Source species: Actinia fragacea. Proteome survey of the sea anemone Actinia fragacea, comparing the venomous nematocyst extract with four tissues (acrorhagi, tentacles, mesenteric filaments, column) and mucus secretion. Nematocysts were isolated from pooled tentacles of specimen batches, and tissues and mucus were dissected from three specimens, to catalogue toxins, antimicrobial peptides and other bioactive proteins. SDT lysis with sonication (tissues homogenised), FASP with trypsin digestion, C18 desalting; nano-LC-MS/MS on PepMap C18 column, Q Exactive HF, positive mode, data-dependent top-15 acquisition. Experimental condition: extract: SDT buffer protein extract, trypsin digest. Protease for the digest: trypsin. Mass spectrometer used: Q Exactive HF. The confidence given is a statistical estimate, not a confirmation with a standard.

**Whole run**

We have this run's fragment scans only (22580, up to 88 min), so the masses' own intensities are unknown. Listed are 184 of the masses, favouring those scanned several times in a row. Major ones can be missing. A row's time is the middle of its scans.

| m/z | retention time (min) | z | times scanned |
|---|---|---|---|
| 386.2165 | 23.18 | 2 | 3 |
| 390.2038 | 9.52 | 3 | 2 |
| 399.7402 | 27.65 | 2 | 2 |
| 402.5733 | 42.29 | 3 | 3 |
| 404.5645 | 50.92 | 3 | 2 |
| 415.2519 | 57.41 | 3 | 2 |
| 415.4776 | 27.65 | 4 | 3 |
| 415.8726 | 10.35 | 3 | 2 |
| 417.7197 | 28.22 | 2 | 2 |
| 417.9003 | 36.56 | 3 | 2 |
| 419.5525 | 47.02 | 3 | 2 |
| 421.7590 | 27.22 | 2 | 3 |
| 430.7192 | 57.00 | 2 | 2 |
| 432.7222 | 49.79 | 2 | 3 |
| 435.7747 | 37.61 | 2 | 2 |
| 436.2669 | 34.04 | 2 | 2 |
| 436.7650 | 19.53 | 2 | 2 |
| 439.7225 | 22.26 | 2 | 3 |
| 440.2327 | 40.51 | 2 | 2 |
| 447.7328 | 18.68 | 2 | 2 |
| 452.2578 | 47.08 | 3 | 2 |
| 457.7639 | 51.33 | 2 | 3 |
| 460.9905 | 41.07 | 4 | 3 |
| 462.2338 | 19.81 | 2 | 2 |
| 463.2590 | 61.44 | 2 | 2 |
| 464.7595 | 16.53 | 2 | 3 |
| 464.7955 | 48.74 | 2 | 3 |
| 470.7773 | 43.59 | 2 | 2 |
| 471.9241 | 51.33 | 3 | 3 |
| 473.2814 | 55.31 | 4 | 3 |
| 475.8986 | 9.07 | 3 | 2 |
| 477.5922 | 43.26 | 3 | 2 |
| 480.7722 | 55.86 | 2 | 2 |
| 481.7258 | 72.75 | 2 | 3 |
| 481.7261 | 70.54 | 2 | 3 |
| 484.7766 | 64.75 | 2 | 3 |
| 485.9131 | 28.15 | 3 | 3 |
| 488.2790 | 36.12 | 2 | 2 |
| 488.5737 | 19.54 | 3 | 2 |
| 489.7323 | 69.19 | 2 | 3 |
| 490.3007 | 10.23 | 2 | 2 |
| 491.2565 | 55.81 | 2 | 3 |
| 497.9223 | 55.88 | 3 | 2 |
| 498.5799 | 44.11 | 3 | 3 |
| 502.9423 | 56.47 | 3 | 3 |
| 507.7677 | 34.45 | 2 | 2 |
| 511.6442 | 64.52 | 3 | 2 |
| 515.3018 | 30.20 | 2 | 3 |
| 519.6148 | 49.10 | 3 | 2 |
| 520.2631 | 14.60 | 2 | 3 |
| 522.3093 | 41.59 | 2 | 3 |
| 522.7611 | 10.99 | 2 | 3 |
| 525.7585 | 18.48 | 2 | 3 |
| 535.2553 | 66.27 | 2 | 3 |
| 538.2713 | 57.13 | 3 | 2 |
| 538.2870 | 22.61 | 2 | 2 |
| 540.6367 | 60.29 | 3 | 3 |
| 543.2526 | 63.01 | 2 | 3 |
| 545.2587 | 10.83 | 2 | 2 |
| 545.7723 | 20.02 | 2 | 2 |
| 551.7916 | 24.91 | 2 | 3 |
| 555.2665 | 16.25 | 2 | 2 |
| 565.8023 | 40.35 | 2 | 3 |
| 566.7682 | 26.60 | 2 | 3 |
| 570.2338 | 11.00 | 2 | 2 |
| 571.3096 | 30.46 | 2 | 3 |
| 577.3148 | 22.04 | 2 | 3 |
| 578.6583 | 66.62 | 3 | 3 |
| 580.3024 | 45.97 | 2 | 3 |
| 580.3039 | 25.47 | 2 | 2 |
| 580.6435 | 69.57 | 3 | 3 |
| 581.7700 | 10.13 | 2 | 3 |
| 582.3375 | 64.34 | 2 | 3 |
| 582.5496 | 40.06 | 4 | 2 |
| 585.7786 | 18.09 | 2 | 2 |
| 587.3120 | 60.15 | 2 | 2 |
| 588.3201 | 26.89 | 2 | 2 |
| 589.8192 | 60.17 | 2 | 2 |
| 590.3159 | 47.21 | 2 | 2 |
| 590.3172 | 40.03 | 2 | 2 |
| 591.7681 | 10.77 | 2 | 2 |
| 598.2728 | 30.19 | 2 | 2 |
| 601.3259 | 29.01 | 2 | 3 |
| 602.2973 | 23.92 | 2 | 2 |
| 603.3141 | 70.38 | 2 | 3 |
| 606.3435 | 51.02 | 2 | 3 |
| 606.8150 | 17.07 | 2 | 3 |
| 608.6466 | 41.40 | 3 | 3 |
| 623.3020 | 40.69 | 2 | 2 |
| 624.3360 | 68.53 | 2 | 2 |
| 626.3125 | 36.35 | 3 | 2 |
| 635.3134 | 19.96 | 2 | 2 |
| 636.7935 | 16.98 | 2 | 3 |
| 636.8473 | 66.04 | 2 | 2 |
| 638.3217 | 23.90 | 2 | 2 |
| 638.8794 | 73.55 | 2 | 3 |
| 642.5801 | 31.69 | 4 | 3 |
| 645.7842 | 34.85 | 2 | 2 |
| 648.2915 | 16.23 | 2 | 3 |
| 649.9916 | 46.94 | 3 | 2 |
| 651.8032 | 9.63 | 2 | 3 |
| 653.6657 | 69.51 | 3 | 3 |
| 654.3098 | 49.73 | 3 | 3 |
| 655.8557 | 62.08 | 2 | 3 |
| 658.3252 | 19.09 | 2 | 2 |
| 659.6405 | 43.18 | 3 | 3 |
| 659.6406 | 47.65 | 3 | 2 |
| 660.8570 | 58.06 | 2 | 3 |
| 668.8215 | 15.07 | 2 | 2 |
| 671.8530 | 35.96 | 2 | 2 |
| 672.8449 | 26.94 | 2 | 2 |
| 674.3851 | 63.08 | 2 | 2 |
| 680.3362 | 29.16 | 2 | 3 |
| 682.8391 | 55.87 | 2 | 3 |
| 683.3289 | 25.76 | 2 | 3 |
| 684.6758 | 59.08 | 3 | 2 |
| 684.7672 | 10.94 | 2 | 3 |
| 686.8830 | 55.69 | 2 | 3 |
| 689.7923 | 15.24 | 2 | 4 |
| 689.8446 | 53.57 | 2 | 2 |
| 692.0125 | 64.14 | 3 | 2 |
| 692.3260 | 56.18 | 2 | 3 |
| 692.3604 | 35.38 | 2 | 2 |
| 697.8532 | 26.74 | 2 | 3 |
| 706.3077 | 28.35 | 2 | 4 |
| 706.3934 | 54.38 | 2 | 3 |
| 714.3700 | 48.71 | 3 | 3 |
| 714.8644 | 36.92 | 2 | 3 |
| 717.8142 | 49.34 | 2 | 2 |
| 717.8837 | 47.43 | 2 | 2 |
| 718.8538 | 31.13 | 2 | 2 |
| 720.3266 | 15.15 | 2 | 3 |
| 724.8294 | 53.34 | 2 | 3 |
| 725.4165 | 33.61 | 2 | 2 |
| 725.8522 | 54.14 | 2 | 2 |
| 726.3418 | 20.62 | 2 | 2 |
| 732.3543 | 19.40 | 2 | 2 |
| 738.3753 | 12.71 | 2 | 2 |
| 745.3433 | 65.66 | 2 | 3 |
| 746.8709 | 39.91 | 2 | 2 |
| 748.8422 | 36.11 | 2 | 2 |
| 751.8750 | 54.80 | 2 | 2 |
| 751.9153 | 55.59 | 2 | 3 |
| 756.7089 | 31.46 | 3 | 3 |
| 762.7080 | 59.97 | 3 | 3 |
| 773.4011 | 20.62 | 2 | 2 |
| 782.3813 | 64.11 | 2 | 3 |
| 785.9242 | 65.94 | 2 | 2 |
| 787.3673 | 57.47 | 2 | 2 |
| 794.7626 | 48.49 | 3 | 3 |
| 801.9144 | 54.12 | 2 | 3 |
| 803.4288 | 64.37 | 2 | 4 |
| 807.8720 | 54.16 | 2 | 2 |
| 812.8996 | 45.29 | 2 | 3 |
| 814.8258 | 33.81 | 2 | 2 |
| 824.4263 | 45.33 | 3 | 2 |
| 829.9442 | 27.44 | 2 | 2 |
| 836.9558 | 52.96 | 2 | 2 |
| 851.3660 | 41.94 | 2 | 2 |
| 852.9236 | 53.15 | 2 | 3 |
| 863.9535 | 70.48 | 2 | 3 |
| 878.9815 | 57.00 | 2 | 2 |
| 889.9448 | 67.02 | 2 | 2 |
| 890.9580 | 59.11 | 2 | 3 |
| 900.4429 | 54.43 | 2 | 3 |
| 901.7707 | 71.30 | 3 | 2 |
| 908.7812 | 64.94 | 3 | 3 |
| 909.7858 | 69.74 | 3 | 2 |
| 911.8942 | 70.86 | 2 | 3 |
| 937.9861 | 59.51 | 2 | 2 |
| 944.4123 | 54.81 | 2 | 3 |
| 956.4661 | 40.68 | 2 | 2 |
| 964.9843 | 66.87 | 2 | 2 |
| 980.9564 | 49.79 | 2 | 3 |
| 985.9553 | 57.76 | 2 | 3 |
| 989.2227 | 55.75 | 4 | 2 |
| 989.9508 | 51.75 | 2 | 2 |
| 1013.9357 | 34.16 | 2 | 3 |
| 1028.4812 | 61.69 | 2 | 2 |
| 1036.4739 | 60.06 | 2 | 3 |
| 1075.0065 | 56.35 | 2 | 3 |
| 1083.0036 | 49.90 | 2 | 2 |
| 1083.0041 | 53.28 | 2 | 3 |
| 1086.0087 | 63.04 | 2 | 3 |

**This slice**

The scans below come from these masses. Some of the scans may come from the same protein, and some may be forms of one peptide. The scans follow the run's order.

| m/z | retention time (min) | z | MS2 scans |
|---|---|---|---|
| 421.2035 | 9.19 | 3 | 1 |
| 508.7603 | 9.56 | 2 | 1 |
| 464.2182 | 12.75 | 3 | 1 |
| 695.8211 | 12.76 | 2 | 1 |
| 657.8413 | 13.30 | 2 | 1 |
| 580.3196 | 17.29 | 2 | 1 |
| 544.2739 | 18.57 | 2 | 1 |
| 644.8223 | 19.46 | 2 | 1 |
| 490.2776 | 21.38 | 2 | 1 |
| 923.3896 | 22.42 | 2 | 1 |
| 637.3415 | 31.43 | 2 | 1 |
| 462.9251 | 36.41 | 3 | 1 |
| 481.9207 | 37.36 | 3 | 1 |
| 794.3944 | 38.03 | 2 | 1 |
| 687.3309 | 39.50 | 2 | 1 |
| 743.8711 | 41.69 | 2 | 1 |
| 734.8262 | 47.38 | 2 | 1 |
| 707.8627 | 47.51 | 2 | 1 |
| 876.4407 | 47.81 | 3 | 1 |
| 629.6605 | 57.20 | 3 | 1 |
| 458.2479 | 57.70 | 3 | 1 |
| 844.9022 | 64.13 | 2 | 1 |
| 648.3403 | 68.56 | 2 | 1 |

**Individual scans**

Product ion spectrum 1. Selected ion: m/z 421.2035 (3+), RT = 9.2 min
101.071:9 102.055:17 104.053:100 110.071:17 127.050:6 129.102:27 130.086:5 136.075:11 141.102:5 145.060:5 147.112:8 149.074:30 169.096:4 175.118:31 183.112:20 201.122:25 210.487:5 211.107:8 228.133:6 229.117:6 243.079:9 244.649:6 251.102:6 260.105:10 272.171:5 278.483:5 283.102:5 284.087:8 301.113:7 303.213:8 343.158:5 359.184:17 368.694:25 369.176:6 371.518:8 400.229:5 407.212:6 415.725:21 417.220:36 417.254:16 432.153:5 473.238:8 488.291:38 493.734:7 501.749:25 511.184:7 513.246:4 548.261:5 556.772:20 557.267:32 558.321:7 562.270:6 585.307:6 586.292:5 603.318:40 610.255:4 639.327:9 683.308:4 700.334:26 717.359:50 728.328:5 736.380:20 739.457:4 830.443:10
Candidate peptides:
1. MQGDLNDANKR, very strong
Protein: Major antigen-like (LOC116302485, A0A6P8ILG1, Actinia tenebrosa)
Annotated peaks:
mz,ion
104.05,immonium M
717.36,y6
603.32,y5
488.29,y4
557.27,y10-NH3++
175.12,y1
700.33,y6-NH3
201.12,int DL-CO
501.75,y9++
415.73,y7++
556.77,y10-H2O++
359.18,y6++
417.25,y3
260.11,b2
830.44,y7
101.07,immonium Q
243.08,b2-NH3
303.21,y2
473.24,y8++
301.11,int QGD
244.65,y4++
229.12,int DL
407.21,y7-NH3++
228.13,int LN
585.31,y5-H2O
343.16,int DLN
586.29,y5-NH3
432.15,b4
400.23,y3-NH3

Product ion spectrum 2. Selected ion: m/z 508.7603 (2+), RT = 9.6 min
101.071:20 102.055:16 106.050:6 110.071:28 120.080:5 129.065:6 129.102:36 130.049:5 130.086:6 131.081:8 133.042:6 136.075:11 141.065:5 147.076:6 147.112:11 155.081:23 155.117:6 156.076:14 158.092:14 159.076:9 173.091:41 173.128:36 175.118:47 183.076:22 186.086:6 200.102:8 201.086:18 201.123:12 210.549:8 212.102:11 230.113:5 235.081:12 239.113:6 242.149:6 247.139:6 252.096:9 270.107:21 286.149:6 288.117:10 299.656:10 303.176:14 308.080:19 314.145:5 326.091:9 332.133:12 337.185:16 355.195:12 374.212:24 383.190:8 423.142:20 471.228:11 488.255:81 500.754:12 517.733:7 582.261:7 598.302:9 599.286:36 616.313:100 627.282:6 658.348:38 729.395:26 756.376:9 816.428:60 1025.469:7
Candidate peptides:
1. EASLQNAQR, very strong
Protein: Major antigen-like (LOC116302485, A0A6P8ILG1, Actinia tenebrosa)
Annotated peaks:
mz,ion
616.31,y5
488.26,y4
816.43,y7
175.12,y1
173.09,a2
599.29,y5-NH3
173.13,int SL-CO
729.40,y6
374.21,y3
183.08,b2-H2O
270.11,b3-H2O
101.07,immonium Q
201.09,b2
102.06,a1
303.18,y2
158.09,y1-NH3
201.12,int SL
471.23,y4-NH3
288.12,b3
159.08,int AS
131.08,int AS-CO
200.10,int AQ
383.19,b4-H2O
186.09,int NA
286.15,y2-NH3
242.15,int LQ
141.07,int AS-H2O
314.15,int QNA

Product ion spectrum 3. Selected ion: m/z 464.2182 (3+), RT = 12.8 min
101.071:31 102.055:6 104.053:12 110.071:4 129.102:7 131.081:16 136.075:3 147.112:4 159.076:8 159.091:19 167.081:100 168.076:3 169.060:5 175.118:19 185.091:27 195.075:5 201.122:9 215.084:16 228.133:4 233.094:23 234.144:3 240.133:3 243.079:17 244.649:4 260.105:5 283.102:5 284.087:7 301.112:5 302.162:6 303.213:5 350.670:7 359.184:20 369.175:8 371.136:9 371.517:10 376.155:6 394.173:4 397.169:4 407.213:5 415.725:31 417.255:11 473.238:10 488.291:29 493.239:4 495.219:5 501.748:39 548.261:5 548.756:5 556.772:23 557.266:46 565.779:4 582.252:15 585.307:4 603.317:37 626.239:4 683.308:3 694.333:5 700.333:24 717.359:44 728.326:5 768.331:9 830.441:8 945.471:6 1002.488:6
Compared with scan 1, this peptide measures about 129.04 Da heavier. The peaks in common include scan 1's y4++, y5, y6, y6++, y7, y7++, y8++ and y9++.
Candidate peptides:
1. EMQGDLNDANKR, very strong
Protein: Major antigen-like (LOC116302485, A0A6P8ILG1, Actinia tenebrosa)
Annotated peaks:
mz,ion
557.27,y10-NH3++
717.36,y6
501.75,y9++
603.32,y5
101.07,immonium Q
415.73,y7++
488.29,y4
700.33,y6-NH3
556.77,y10-H2O++
233.09,a2
359.18,y6++
175.12,y1
243.08,b2-H2O
104.05,immonium M
417.26,y3
473.24,y8++
371.14,b3-H2O
830.44,y7
350.67,y6-NH3++
102.06,a1
302.16,y5++
1002.49,y9
945.47,y8
301.11,int QGD
260.11,int MQ
303.21,y2
407.21,y7-NH3++
493.24,y9-NH3++
585.31,y5-H2O
228.13,int LN
244.65,y4++
565.78,y10++

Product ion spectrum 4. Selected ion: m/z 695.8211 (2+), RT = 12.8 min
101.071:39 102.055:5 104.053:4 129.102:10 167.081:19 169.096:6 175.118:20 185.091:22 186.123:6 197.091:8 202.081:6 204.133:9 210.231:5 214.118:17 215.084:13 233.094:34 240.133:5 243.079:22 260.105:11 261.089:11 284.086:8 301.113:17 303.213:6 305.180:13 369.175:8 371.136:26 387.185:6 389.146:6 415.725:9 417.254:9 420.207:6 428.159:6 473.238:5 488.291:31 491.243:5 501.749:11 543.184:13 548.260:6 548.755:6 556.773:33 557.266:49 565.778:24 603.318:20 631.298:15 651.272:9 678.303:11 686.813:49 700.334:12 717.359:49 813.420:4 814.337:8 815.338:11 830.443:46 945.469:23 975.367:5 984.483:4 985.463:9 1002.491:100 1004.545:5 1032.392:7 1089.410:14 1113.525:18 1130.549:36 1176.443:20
The same neutral mass as scan 3, at another charge and at about the same time. Recurring here: that scan's y6, y7, y7++, y8, y8++, y9, y9++ and y10++.
Candidate peptides:
1. EMQGDLNDANKR, very strong
Protein: Major antigen-like (LOC116302485, A0A6P8ILG1, Actinia tenebrosa)
Annotated peaks:
mz,ion
1002.49,y9
557.27,y10-NH3++
717.36,y6
686.81,parent-H2O++
830.44,y7
101.07,immonium Q
1130.55,y10
233.09,a2
556.77,y10-H2O++
488.29,y4
371.14,b3-H2O
565.78,y10++
945.47,y8
243.08,b2-H2O
175.12,y1
603.32,y5
1113.53,y10-NH3
301.11,int QGD
631.30,y11++
543.18,b5-H2O
700.33,y6-NH3
501.75,y9++
260.11,int MQ
261.09,b2
985.46,y9-NH3
415.73,y7++
417.25,y3
428.16,b4-H2O
389.15,b3
303.21,y2
102.06,a1
473.24,y8++
104.05,immonium M
984.48,y9-H2O
813.42,y7-NH3

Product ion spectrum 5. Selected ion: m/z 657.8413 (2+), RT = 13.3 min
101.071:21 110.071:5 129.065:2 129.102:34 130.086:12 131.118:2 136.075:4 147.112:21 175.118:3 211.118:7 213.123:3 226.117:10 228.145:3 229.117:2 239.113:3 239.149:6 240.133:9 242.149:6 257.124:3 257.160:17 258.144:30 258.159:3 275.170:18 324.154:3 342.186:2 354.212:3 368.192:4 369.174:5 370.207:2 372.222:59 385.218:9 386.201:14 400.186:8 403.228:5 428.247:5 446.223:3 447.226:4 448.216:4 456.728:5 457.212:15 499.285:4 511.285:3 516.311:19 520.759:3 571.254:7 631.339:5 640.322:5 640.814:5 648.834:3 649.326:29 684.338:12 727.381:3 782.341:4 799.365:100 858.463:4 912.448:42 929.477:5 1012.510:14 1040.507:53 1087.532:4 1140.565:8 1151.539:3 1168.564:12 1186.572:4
Candidate peptides:
1. ARNDNLDLQQK, very strong
Protein: Major antigen-like (LOC116302485, A0A6P8ILG1, Actinia tenebrosa)
Annotated peaks:
mz,ion
799.37,b7
1040.51,b9
912.45,b8
129.10,y1-H2O
258.14,y2-NH3
649.33,parent-NH3++
101.07,immonium Q
147.11,y1
516.31,y4
275.17,y2
257.16,y2-H2O
457.21,b4
1012.51,a9
386.20,y3-NH3
1168.56,b10
684.34,b6
130.09,y1-NH3
385.22,y3-H2O
400.19,b7++
1140.57,a10
571.25,b5
211.12,b2-NH3
242.15,int LQ
631.34,y5
456.73,b8++
403.23,y3
782.34,b7-NH3
1087.53,y9
499.29,y4-NH3
858.46,y7
448.22,b8-NH3++
648.83,parent-H2O++
228.15,b2
257.12,int QQ
1151.54,b10-NH3
520.76,b9++
229.12,int LD
370.21,int LQQ
342.19,b3

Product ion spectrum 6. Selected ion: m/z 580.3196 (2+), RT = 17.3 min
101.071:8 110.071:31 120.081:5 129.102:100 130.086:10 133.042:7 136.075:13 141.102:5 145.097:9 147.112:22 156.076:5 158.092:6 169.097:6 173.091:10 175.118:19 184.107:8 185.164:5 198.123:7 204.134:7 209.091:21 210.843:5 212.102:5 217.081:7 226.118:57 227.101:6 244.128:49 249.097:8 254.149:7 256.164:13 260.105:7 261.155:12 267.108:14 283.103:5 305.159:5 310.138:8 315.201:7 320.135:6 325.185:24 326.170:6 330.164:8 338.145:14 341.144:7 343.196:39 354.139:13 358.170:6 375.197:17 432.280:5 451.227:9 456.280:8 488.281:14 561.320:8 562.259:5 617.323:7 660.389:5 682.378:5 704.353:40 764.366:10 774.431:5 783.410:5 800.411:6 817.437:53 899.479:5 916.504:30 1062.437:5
Candidate peptides:
1. DKVISELNNK, very strong
Protein: Major antigen-like (LOC116302485, A0A6P8ILG1, Actinia tenebrosa)
Annotated peaks:
mz,ion
129.10,y1-H2O
226.12,b2-H2O
817.44,y7
244.13,b2
704.35,y6
343.20,b3
916.50,y8
325.19,b3-H2O
147.11,y1
375.20,y3
488.28,y4
261.16,y2
130.09,y1-NH3
330.16,int ISE
456.28,b4
617.32,y5
315.20,a3
217.08,int SE
326.17,b3-NH3
227.10,b2-NH3
358.17,y3-NH3
800.41,y7-NH3
899.48,b8

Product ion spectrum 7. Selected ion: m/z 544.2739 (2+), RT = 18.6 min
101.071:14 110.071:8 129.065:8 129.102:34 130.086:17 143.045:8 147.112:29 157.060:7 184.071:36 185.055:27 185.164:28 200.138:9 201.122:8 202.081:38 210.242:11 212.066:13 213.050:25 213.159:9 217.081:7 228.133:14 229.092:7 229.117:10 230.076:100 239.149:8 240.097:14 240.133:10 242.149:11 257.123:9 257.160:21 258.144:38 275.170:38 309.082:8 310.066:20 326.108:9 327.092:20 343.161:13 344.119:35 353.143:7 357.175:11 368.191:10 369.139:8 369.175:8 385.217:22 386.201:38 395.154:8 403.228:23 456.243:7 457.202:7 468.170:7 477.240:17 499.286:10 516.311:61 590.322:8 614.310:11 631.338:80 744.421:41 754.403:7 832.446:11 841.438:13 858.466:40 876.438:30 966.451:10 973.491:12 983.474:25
Against scan 5, this peptide measures about 227.13 Da lighter. The peaks in common include that scan's y1, y2, y3, y4, y5 and y7. Shifted by that mass: scan 5's b4 to 230.08 (b2 here), b5 to 344.12 (b3 here), b6 to 457.20 (b4 here).
Candidate peptides:
1. NDNLDLQQK, very strong
Protein: Major antigen-like (LOC116302485, A0A6P8ILG1, Actinia tenebrosa)
Annotated peaks:
mz,ion
230.08,b2
631.34,y5
516.31,y4
744.42,y6
858.47,y7
275.17,y2
386.20,y3-NH3
258.14,y2-NH3
202.08,a2
344.12,b3
129.10,y1-H2O
147.11,y1
213.05,b2-NH3
403.23,y3
385.22,y3-H2O
257.16,y2-H2O
327.09,b3-NH3
130.09,y1-NH3
228.13,int NL
101.07,immonium Q
212.07,b2-H2O
841.44,y7-NH3
343.16,int DNL
973.49,y8
357.18,int DLQ
614.31,y5-NH3
242.15,int LQ
229.12,int LD
499.29,y4-NH3
200.14,int NL-CO
257.12,int QQ
326.11,b3-H2O
201.12,int LD-CO
457.20,b4
456.24,int NLDL

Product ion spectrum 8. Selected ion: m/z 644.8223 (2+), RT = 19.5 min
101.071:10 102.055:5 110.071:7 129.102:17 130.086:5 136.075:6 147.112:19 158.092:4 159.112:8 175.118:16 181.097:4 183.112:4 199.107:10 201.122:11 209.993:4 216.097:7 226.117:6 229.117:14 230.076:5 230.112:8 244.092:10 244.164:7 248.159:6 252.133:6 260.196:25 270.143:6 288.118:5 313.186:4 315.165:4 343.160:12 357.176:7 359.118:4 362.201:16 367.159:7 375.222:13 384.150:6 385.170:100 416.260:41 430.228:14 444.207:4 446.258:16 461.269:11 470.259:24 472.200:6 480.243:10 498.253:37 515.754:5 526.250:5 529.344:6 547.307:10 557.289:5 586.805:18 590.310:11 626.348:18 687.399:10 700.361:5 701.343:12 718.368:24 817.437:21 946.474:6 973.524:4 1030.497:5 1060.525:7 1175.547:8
Candidate peptides:
1. LDNEVQEVNTK, very strong
Protein: Major antigen-like (LOC116302485, A0A6P8ILG1, Actinia tenebrosa)
Annotated peaks:
mz,ion
718.37,y6
817.44,y7
147.11,y1
129.10,y1-H2O
362.20,y3
229.12,b2
701.34,y6-NH3
343.16,b3
590.31,y5
461.27,y4
201.12,a2
101.07,immonium Q
1175.55,y10
1060.53,y9
357.18,int EVQ
472.20,b4
946.47,y8
248.16,y2
102.06,immonium E
130.09,y1-NH3
700.36,y6-H2O
359.12,int DNE
444.21,a4
315.17,a3

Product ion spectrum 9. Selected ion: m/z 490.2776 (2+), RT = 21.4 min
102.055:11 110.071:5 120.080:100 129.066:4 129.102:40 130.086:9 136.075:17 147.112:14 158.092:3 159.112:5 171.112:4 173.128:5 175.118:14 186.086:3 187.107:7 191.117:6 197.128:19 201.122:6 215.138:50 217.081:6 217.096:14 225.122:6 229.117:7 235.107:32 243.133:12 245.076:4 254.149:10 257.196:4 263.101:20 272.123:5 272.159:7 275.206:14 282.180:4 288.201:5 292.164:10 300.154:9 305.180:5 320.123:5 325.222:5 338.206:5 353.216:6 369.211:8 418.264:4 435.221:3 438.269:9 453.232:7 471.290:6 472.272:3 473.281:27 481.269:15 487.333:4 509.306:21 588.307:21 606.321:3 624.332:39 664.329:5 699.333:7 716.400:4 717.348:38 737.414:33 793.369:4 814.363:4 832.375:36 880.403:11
Candidate peptides:
1. ELLDAYKK, very strong
Protein: Major antigen-like (LOC116302485, A0A6P8ILG1, Actinia tenebrosa)
Annotated peaks:
mz,ion
215.14,a2
129.10,y1-H2O
624.33,y5
737.41,y6
509.31,y4
136.08,immonium Y
481.27,parent-H2O++
147.11,y1
275.21,y2
243.13,b2
102.06,a1
130.09,y1-NH3
300.15,int LDA
438.27,y3
369.21,y6++
453.23,b4-H2O
225.12,b2-H2O
338.21,b3-H2O
257.20,y2-H2O
606.32,y5-H2O

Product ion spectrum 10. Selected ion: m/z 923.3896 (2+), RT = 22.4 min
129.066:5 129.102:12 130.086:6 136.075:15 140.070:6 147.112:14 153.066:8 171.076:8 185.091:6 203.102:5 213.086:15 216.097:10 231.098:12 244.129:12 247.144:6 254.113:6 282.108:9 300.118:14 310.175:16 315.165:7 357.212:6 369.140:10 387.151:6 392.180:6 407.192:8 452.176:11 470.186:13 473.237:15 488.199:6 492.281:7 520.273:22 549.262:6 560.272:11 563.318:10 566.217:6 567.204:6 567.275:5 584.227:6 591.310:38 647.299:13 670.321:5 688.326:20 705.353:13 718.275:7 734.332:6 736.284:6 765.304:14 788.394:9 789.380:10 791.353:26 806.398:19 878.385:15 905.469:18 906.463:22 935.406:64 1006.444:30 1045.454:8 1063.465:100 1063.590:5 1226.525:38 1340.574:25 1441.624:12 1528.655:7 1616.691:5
Candidate peptides:
1. ETSSTNYGAGSGSSSYYK, very strong
Protein: Major antigen-like (LOC116302485, A0A6P8ILG1, Actinia tenebrosa)
Annotated peaks:
mz,ion
1063.47,y11
935.41,y9
1226.53,y12
1006.44,y10
791.35,y7
1340.57,y13
310.18,y2
136.08,immonium Y
878.39,y8
213.09,b2-H2O
473.24,y3
765.30,b7-H2O
300.12,b3-H2O
147.11,y1
647.30,y5
129.10,y1-H2O
231.10,b2
1441.62,y14
560.27,y4
216.10,int TN
1045.45,y11-H2O
1528.66,y15
387.15,b4-H2O
734.33,y6
488.20,b5-H2O
130.09,y1-NH3
129.07,int GA
203.10,a2

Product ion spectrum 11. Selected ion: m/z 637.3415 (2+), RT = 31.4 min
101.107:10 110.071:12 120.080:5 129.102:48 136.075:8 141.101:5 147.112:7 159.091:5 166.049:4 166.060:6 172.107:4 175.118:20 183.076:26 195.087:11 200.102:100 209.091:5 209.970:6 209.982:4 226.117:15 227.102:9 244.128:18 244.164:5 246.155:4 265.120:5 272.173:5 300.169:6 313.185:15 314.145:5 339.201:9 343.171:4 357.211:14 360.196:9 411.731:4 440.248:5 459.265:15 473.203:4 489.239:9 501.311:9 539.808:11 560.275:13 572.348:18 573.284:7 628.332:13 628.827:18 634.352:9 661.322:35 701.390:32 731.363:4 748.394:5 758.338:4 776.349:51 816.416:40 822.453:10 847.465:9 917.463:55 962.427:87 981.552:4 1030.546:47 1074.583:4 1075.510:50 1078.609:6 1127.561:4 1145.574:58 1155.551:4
Candidate peptides:
1. KDLTDEIVNAR, very strong
Protein: Major antigen-like (LOC116302485, A0A6P8ILG1, Actinia tenebrosa)
Annotated peaks:
mz,ion
1145.57,y10
917.46,y8
1030.55,y9
816.42,y7
701.39,y6
175.12,y1
572.35,y5
244.13,b2
628.83,parent-NH3++
226.12,b2-H2O
459.27,y4
357.21,b3
628.33,parent-H2O++
101.11,a1
339.20,b3-H2O
227.10,b2-NH3
360.20,y3
573.28,b5
440.25,b4-H2O
343.17,y3-NH3
1127.56,y10-H2O
246.16,y2

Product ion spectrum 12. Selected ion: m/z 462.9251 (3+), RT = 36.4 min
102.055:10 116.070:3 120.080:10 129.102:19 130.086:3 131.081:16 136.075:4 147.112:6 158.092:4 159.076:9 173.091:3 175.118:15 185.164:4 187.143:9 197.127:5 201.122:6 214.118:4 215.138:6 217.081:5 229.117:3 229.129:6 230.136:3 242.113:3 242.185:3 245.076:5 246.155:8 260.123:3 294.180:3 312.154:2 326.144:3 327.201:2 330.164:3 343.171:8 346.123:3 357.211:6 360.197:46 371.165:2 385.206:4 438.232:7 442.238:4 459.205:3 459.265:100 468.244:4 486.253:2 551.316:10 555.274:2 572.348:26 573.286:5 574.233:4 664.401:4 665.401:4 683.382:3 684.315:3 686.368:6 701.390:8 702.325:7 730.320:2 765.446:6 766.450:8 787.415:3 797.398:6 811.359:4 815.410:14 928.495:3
Relative to scan 11, the neutral mass is about 113.09 Da heavier. Recurring here: that scan's y1, y2, y3, y4, y5 and y6. Shifted by that mass: that scan's b2 to 357.21 (b3 here), b5 to 686.37 (b6 here).
Candidate peptides:
1. IKDLTDEIVNAR, strong
Protein: Major antigen-like (LOC116302485, A0A6P8ILG1, Actinia tenebrosa)
Annotated peaks:
mz,ion
459.27,y4
360.20,y3
572.35,y5
175.12,y1
815.41,b7
102.06,immonium E
187.14,int LT-CO
246.16,y2
343.17,y3-NH3
701.39,y6
686.37,b6
797.40,b7-H2O
215.14,int LT
229.13,y2-NH3
357.21,b3
201.12,int DL-CO
245.08,int DE
197.13,int LT-H2O
217.08,int TD
573.29,y10++
214.12,int VN
442.24,y4-NH3
158.09,y1-NH3
330.16,int DLT
683.38,y6-H2O
242.19,b2
787.42,a7
230.14,y4++
928.50,b8
229.12,int DL
346.12,int TDE
459.21,int LTDE
312.15,int DLT-H2O
327.20,int IVN

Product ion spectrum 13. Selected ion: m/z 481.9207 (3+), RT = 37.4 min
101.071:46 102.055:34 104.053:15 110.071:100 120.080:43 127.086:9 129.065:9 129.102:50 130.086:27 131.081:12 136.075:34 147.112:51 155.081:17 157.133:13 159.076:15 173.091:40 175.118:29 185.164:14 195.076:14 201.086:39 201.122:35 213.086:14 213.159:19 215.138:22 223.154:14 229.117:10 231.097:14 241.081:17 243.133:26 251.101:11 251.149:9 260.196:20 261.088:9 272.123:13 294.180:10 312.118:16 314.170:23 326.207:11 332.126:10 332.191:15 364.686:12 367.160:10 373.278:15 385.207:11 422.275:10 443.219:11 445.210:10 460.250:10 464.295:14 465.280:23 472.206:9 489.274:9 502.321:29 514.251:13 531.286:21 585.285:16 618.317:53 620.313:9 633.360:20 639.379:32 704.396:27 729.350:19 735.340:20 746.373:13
Candidate peptides:
1. AELEAALQSAQNAK, very strong
Protein: Major antigen-like (LOC116302485, A0A6P8ILG1, Actinia tenebrosa)
Annotated peaks:
mz,ion
618.32,y6
147.11,y1
129.10,y1-H2O
101.07,immonium Q
173.09,a2
201.09,b2
201.12,y2-NH3
102.06,immonium E
130.09,y1-NH3
314.17,b3
531.29,y5
729.35,y7-NH3
585.29,b6
332.19,y3
514.25,b5
746.37,y7
272.12,int EAA
364.69,y7-H2O++
385.21,int LEAA
460.25,y4

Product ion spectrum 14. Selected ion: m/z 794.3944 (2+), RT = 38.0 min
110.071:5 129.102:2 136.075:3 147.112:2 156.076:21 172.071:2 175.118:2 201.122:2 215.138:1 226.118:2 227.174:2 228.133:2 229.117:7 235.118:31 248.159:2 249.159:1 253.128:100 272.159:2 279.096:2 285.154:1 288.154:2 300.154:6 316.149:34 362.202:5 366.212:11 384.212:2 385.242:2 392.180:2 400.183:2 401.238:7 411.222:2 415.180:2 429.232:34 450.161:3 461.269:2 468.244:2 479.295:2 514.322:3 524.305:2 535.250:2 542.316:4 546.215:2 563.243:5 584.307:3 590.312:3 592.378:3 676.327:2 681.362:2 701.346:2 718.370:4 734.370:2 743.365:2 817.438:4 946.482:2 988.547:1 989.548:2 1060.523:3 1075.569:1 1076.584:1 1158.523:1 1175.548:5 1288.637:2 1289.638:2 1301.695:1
Compared with scan 8, this peptide measures about 299.14 Da heavier. The peaks in common include that scan's y3, y4, y5, y6, y7, y8, y9 and y10.
Candidate peptides:
1. IN[Deamidated]ALDNEVQEVNTK, strong
Protein: Major antigen-like (LOC116302485, A0A6P8ILG1, Actinia tenebrosa)
Annotated peaks:
mz,ion
229.12,b2
300.15,b3
362.20,y3
1175.55,y10
718.37,y6
817.44,y7
590.31,y5
1060.52,y9
129.10,y1-H2O
461.27,y4
946.48,y8
248.16,y2
147.11,y1
201.12,a2
701.35,y6-NH3
1289.64,y11 isotope
1288.64,y11
272.16,a3
1158.52,y10-NH3

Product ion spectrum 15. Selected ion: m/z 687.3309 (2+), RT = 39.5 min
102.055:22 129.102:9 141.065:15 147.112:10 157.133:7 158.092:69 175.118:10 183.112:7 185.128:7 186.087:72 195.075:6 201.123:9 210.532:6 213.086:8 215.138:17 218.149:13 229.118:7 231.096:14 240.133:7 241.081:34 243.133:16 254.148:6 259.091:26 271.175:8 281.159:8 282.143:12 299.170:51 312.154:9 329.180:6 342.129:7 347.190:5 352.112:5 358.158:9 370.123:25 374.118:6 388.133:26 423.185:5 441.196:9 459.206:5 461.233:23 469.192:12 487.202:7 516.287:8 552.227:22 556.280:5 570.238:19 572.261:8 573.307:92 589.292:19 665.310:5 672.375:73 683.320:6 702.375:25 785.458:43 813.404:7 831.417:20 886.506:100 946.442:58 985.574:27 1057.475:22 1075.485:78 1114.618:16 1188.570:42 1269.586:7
Candidate peptides:
1. NALEDELQNEAK, very strong
Protein: Major antigen-like (LOC116302485, A0A6P8ILG1, Actinia tenebrosa)
Annotated peaks:
mz,ion
1075.49,y9
186.09,b2
158.09,a2
946.44,y8
299.17,b3
1188.57,y10
702.38,y6
461.23,y4
1057.48,y9-H2O
102.06,immonium E
831.42,y7
589.29,y5
215.14,int LE-CO
243.13,int LE
218.15,y2
282.14,b3-NH3
147.11,y1
129.10,y1-H2O
358.16,int LED
201.12,y2-NH3
281.16,b3-H2O
271.18,a3
572.26,y5-NH3
487.20,int LEDE
185.13,int AL
813.40,y7-H2O
157.13,int AL-CO
374.12,int EDE
329.18,y3-H2O
347.19,y3

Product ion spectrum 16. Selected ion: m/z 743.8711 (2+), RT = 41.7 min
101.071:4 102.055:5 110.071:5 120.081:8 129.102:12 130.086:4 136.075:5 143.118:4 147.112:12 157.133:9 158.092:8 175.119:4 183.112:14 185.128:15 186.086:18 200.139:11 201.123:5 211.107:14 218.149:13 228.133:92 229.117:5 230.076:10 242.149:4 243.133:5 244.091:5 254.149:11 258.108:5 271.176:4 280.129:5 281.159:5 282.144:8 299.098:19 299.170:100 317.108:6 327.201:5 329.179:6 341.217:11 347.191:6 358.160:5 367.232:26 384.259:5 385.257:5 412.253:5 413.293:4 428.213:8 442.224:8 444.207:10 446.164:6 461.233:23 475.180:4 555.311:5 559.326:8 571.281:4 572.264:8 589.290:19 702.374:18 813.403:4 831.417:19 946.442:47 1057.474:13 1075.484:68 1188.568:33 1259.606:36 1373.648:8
Compared with scan 15, the neutral mass is about 113.08 Da heavier. The peaks in common include scan 15's y3, y4, y5, y6, y7, y8, y9 and y10. Shifted by that mass: that scan's b2 to 299.17 (b3 here), b3 to 412.25 (b4 here).
Candidate peptides:
1. INALEDELQNEAK, very strong
Protein: Major antigen-like (LOC116302485, A0A6P8ILG1, Actinia tenebrosa)
Annotated peaks:
mz,ion
299.17,b3
228.13,b2
1075.48,y9
946.44,y8
1259.61,y11
1188.57,y10
461.23,y4
589.29,y5
831.42,y7
186.09,int NA
702.37,y6
185.13,int AL
211.11,b2-NH3
218.15,y2
1057.47,y9-H2O
129.10,y1-H2O
147.11,y1
200.14,a2
444.21,y4-NH3
157.13,int AL-CO
572.26,y5-NH3
1373.65,y12
282.14,b3-NH3
428.21,int NALE
158.09,int NA-CO
329.18,y3-H2O
347.19,y3
243.13,int LE
358.16,int LED
384.26,a4
201.12,y2-NH3
281.16,b3-H2O
102.06,immonium E
244.09,int NE
412.25,b4
130.09,y1-NH3
813.40,y7-H2O
242.15,int LQ
101.07,immonium Q
571.28,y5-H2O
271.18,a3

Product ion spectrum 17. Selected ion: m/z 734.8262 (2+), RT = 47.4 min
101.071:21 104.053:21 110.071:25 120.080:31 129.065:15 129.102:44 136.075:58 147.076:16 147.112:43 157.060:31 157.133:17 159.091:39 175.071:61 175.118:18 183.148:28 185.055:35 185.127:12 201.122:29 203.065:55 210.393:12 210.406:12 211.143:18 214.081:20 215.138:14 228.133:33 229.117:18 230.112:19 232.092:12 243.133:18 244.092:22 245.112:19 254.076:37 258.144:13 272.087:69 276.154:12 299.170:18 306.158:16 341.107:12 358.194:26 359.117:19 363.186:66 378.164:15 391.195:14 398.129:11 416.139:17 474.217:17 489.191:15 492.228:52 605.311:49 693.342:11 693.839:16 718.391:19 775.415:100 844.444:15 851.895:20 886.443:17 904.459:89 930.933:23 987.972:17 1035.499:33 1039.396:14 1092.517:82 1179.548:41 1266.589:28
Candidate peptides:
1. DSSSGMEGLLESEK, very strong
Protein: Major antigen-like (LOC116302485, A0A6P8ILG1, Actinia tenebrosa)
Annotated peaks:
mz,ion
775.42,y7
904.46,y8
1092.52,y10
272.09,b3-H2O
363.19,y3
175.07,a2
203.07,b2
492.23,y4
605.31,y5
129.10,y1-H2O
147.11,y1
1179.55,y11
185.06,b2-H2O
1035.50,y9
1266.59,y12
104.05,immonium M
214.08,int SSG-H2O
718.39,y6
359.12,b4-H2O
243.13,int LE
886.44,y8-H2O
474.22,y4-H2O
416.14,b5-H2O
215.14,int LE-CO
258.14,y2-H2O
276.15,y2
232.09,int SSG

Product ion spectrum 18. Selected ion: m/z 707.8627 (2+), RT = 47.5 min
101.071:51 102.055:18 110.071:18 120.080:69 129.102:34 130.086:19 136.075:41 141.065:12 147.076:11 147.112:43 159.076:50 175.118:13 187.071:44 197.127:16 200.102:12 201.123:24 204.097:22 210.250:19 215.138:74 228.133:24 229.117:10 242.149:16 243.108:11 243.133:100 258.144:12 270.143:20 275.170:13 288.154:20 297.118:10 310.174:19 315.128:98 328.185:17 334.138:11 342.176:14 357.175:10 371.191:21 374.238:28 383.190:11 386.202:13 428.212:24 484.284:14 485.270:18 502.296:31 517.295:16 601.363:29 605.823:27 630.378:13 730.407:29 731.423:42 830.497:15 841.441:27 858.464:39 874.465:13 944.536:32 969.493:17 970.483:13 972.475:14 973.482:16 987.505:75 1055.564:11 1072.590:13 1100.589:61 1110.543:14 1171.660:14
Candidate peptides:
1. N[Deamidated]AQLEQEVQNLK, very strong
Protein: Major antigen-like (LOC116302485, A0A6P8ILG1, Actinia tenebrosa)
Annotated peaks:
mz,ion
243.13,int LE
315.13,b3
987.51,y8
215.14,int LE-CO
1100.59,y9
101.07,immonium Q
159.08,a2
187.07,b2
147.11,y1
858.46,y7
129.10,y1-H2O
502.30,y4
730.41,y6
601.36,y5
374.24,y3
605.82,y10-H2O++
841.44,y7-NH3
428.21,b4
201.12,int EV-CO
228.13,int VQ
371.19,int QLE
130.09,y1-NH3
102.06,immonium E
485.27,y4-NH3
969.49,y8-H2O
242.15,int QL
484.28,y4-H2O
342.18,int VQN
970.48,y8-NH3
200.10,int AQ
243.11,int QN
229.12,int EV
297.12,b3-H2O
357.18,int QEV

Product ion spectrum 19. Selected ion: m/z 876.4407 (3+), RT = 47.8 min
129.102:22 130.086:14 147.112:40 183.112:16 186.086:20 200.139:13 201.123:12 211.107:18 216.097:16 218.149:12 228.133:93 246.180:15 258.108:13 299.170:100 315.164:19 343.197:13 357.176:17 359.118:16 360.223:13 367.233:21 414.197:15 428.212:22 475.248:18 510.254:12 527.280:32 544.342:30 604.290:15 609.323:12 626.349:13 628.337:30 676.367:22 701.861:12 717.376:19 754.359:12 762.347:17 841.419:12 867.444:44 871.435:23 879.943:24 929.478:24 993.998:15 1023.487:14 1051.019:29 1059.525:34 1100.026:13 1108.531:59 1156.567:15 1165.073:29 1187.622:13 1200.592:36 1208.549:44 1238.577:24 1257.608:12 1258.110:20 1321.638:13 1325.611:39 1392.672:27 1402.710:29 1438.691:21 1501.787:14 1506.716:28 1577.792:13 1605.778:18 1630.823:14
Candidate peptides:
1. INALDNEVQEVNTKNDILEEQAK, very strong
Protein: Major antigen-like (LOC116302485, A0A6P8ILG1, Actinia tenebrosa)
Annotated peaks:
mz,ion
299.17,b3
228.13,b2
1108.53,y19++
147.11,y1
1200.59,y21++
1059.53,y9
527.28,b5
1402.71,y12
1165.07,y20++
1051.02,y18++
929.48,y16++
879.94,y15++
871.44,y15-NH3++
129.10,y1-H2O
186.09,int NA
1258.11,y22++ isotope
717.38,y6
315.16,int VNT
211.11,b2-NH3
475.25,y4
357.18,int EVQ
216.10,int NT
359.12,int DNE
1156.57,y20-NH3++
994.00,y17++
414.20,int NALD
604.29,y5
130.09,y1-NH3
1501.79,y13
1630.82,y14
1100.03,y19-NH3++
200.14,a2
1321.64,b12-H2O
258.11,int QE
1187.62,y10
701.86,y12++
201.12,y2-NH3
218.15,y2
510.25,b5-NH3
1257.61,y22++

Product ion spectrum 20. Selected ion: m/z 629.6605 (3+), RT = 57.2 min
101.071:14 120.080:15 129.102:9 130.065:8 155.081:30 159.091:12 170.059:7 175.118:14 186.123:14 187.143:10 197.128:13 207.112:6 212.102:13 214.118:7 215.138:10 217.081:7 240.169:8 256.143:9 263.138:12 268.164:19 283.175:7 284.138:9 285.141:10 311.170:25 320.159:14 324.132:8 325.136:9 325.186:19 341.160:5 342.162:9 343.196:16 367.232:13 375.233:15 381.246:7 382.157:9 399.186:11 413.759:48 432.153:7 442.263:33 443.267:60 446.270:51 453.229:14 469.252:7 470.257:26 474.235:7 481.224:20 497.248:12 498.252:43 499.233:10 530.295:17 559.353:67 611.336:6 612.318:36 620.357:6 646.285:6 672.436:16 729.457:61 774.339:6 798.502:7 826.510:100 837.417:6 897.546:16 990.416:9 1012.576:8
Candidate peptides: unknown

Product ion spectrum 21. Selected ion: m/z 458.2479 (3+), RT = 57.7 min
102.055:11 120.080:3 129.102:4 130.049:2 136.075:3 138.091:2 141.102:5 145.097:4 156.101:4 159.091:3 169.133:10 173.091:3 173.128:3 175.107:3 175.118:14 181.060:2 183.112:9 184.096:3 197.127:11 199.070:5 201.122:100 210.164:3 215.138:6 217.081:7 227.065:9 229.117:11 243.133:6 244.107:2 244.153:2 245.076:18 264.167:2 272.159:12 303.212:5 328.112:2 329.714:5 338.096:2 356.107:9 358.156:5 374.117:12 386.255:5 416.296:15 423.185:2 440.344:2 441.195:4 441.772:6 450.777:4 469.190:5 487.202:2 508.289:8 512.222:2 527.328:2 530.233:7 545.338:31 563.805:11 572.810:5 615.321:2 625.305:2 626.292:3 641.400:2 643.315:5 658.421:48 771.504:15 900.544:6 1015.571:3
Candidate peptides: unknown

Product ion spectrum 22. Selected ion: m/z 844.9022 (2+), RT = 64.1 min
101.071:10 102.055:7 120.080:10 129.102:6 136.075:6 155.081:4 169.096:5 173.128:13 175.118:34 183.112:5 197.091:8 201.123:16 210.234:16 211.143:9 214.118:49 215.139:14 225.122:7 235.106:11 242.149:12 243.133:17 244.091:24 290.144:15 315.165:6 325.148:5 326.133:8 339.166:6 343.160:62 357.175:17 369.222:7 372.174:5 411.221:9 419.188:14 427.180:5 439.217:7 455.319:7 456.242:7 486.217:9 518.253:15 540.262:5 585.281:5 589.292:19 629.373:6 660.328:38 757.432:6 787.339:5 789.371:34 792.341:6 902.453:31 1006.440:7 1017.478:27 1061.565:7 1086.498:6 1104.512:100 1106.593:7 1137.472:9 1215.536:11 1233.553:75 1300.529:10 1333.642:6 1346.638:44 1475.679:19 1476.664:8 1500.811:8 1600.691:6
Candidate peptides:
1. VNELESDLEAAVEDR, very strong
Protein: Major antigen-like (LOC116302485, A0A6P8ILG1, Actinia tenebrosa)
Annotated peaks:
mz,ion
1104.51,y10
1233.55,y11
343.16,b3
214.12,b2
1346.64,y12
660.33,y6
789.37,y7
175.12,y1
902.45,y8
1017.48,y9
244.09,int NE
589.29,y5
1475.68,y13
243.13,int EL
357.18,int NEL
290.14,y2
518.25,y4
215.14,int EL-CO
419.19,y3
242.15,int AAV
1215.54,y11-H2O
486.22,int NELE
197.09,b2-NH3
326.13,b3-NH3
439.22,b4-NH3
102.06,immonium E
225.12,int EL-H2O
456.24,b4
315.17,a3
339.17,int NEL-H2O
1086.50,y10-H2O
325.15,b3-H2O
787.34,b7
585.28,b5
372.17,int ELE

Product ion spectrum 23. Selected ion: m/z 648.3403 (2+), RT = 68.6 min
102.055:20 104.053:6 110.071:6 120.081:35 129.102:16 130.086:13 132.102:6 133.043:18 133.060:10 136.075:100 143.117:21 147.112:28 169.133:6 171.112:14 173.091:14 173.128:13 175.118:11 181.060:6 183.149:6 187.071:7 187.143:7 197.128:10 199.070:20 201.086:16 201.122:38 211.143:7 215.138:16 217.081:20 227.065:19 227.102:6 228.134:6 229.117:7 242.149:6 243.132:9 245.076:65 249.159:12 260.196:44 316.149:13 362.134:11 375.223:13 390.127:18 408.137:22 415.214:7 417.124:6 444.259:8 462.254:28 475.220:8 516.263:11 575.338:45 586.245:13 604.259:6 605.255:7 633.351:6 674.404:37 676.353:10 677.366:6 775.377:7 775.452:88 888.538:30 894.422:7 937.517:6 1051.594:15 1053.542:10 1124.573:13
Candidate peptides:
1. EDYLTVLSDLK, very strong
Protein: Major antigen-like (LOC116302485, A0A6P8ILG1, Actinia tenebrosa)
Annotated peaks:
mz,ion
136.08,immonium Y
775.45,y7
245.08,b2
575.34,y5
260.20,y2
201.12,int TV
674.40,y6
888.54,y8
147.11,y1
462.25,y4
408.14,b3
102.06,a1
217.08,a2
227.07,b2-H2O
390.13,b3-H2O
215.14,int LT
129.10,y1-H2O
1051.59,y9
130.09,y1-NH3
173.13,int TV-CO
375.22,y3
316.15,int LSD
197.13,int LT-H2O
187.14,int LT-CO
229.12,int DL
415.21,int VLSD
604.26,b5-H2O

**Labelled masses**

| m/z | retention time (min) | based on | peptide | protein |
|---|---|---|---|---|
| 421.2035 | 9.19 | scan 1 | MQGDLNDANKR | Major antigen-like (A0A6P8ILG1) |
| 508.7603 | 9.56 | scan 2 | EASLQNAQR | Major antigen-like (A0A6P8ILG1) |
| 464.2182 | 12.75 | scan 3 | EMQGDLNDANKR | Major antigen-like (A0A6P8ILG1) |
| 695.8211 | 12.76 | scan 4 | EMQGDLNDANKR | Major antigen-like (A0A6P8ILG1) |
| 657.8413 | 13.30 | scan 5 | ARNDNLDLQQK | Major antigen-like (A0A6P8ILG1) |
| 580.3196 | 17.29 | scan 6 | DKVISELNNK | Major antigen-like (A0A6P8ILG1) |
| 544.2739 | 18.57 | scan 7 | NDNLDLQQK | Major antigen-like (A0A6P8ILG1) |
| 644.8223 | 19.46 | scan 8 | LDNEVQEVNTK | Major antigen-like (A0A6P8ILG1) |
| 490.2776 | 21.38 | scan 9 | ELLDAYKK | Major antigen-like (A0A6P8ILG1) |
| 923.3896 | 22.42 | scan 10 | ETSSTNYGAGSGSSSYYK | Major antigen-like (A0A6P8ILG1) |
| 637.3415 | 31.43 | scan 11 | KDLTDEIVNAR | Major antigen-like (A0A6P8ILG1) |
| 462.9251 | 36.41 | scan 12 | IKDLTDEIVNAR | Major antigen-like (A0A6P8ILG1) |
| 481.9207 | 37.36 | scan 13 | AELEAALQSAQNAK | Major antigen-like (A0A6P8ILG1) |
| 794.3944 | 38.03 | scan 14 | IN[Deamidated]ALDNEVQEVNTK | Major antigen-like (A0A6P8ILG1) |
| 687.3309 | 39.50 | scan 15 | NALEDELQNEAK | Major antigen-like (A0A6P8ILG1) |
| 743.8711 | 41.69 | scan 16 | INALEDELQNEAK | Major antigen-like (A0A6P8ILG1) |
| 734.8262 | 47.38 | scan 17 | DSSSGMEGLLESEK | Major antigen-like (A0A6P8ILG1) |
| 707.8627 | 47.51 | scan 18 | N[Deamidated]AQLEQEVQNLK | Major antigen-like (A0A6P8ILG1) |
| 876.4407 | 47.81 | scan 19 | INALDNEVQEVNTKNDILEEQAK | Major antigen-like (A0A6P8ILG1) |
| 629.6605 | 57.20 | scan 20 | not assigned | - |
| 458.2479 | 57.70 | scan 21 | not assigned | - |
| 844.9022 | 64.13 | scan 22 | VNELESDLEAAVEDR | Major antigen-like (A0A6P8ILG1) |
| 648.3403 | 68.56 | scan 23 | EDYLTVLSDLK | Major antigen-like (A0A6P8ILG1) |

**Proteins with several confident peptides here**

- Scans 1, 2, 3, 4, 5, 6, 7, 8, 9, 10, 11, 12, 13, 14, 15, 16, 17, 18, 19, 22 and 23: 20 peptides of Major antigen-like (LOC116302485, A0A6P8ILG1, Actinia tenebrosa). These scans cover residues 16-33, 254-262, 593-627, 836-849, 922-936, 1010-1019, 1123-1133, 1345-1355, 2136-2147, 2164-2175, 2198-2205, 2207-2220 and 2234-2246 of its 2835 residues.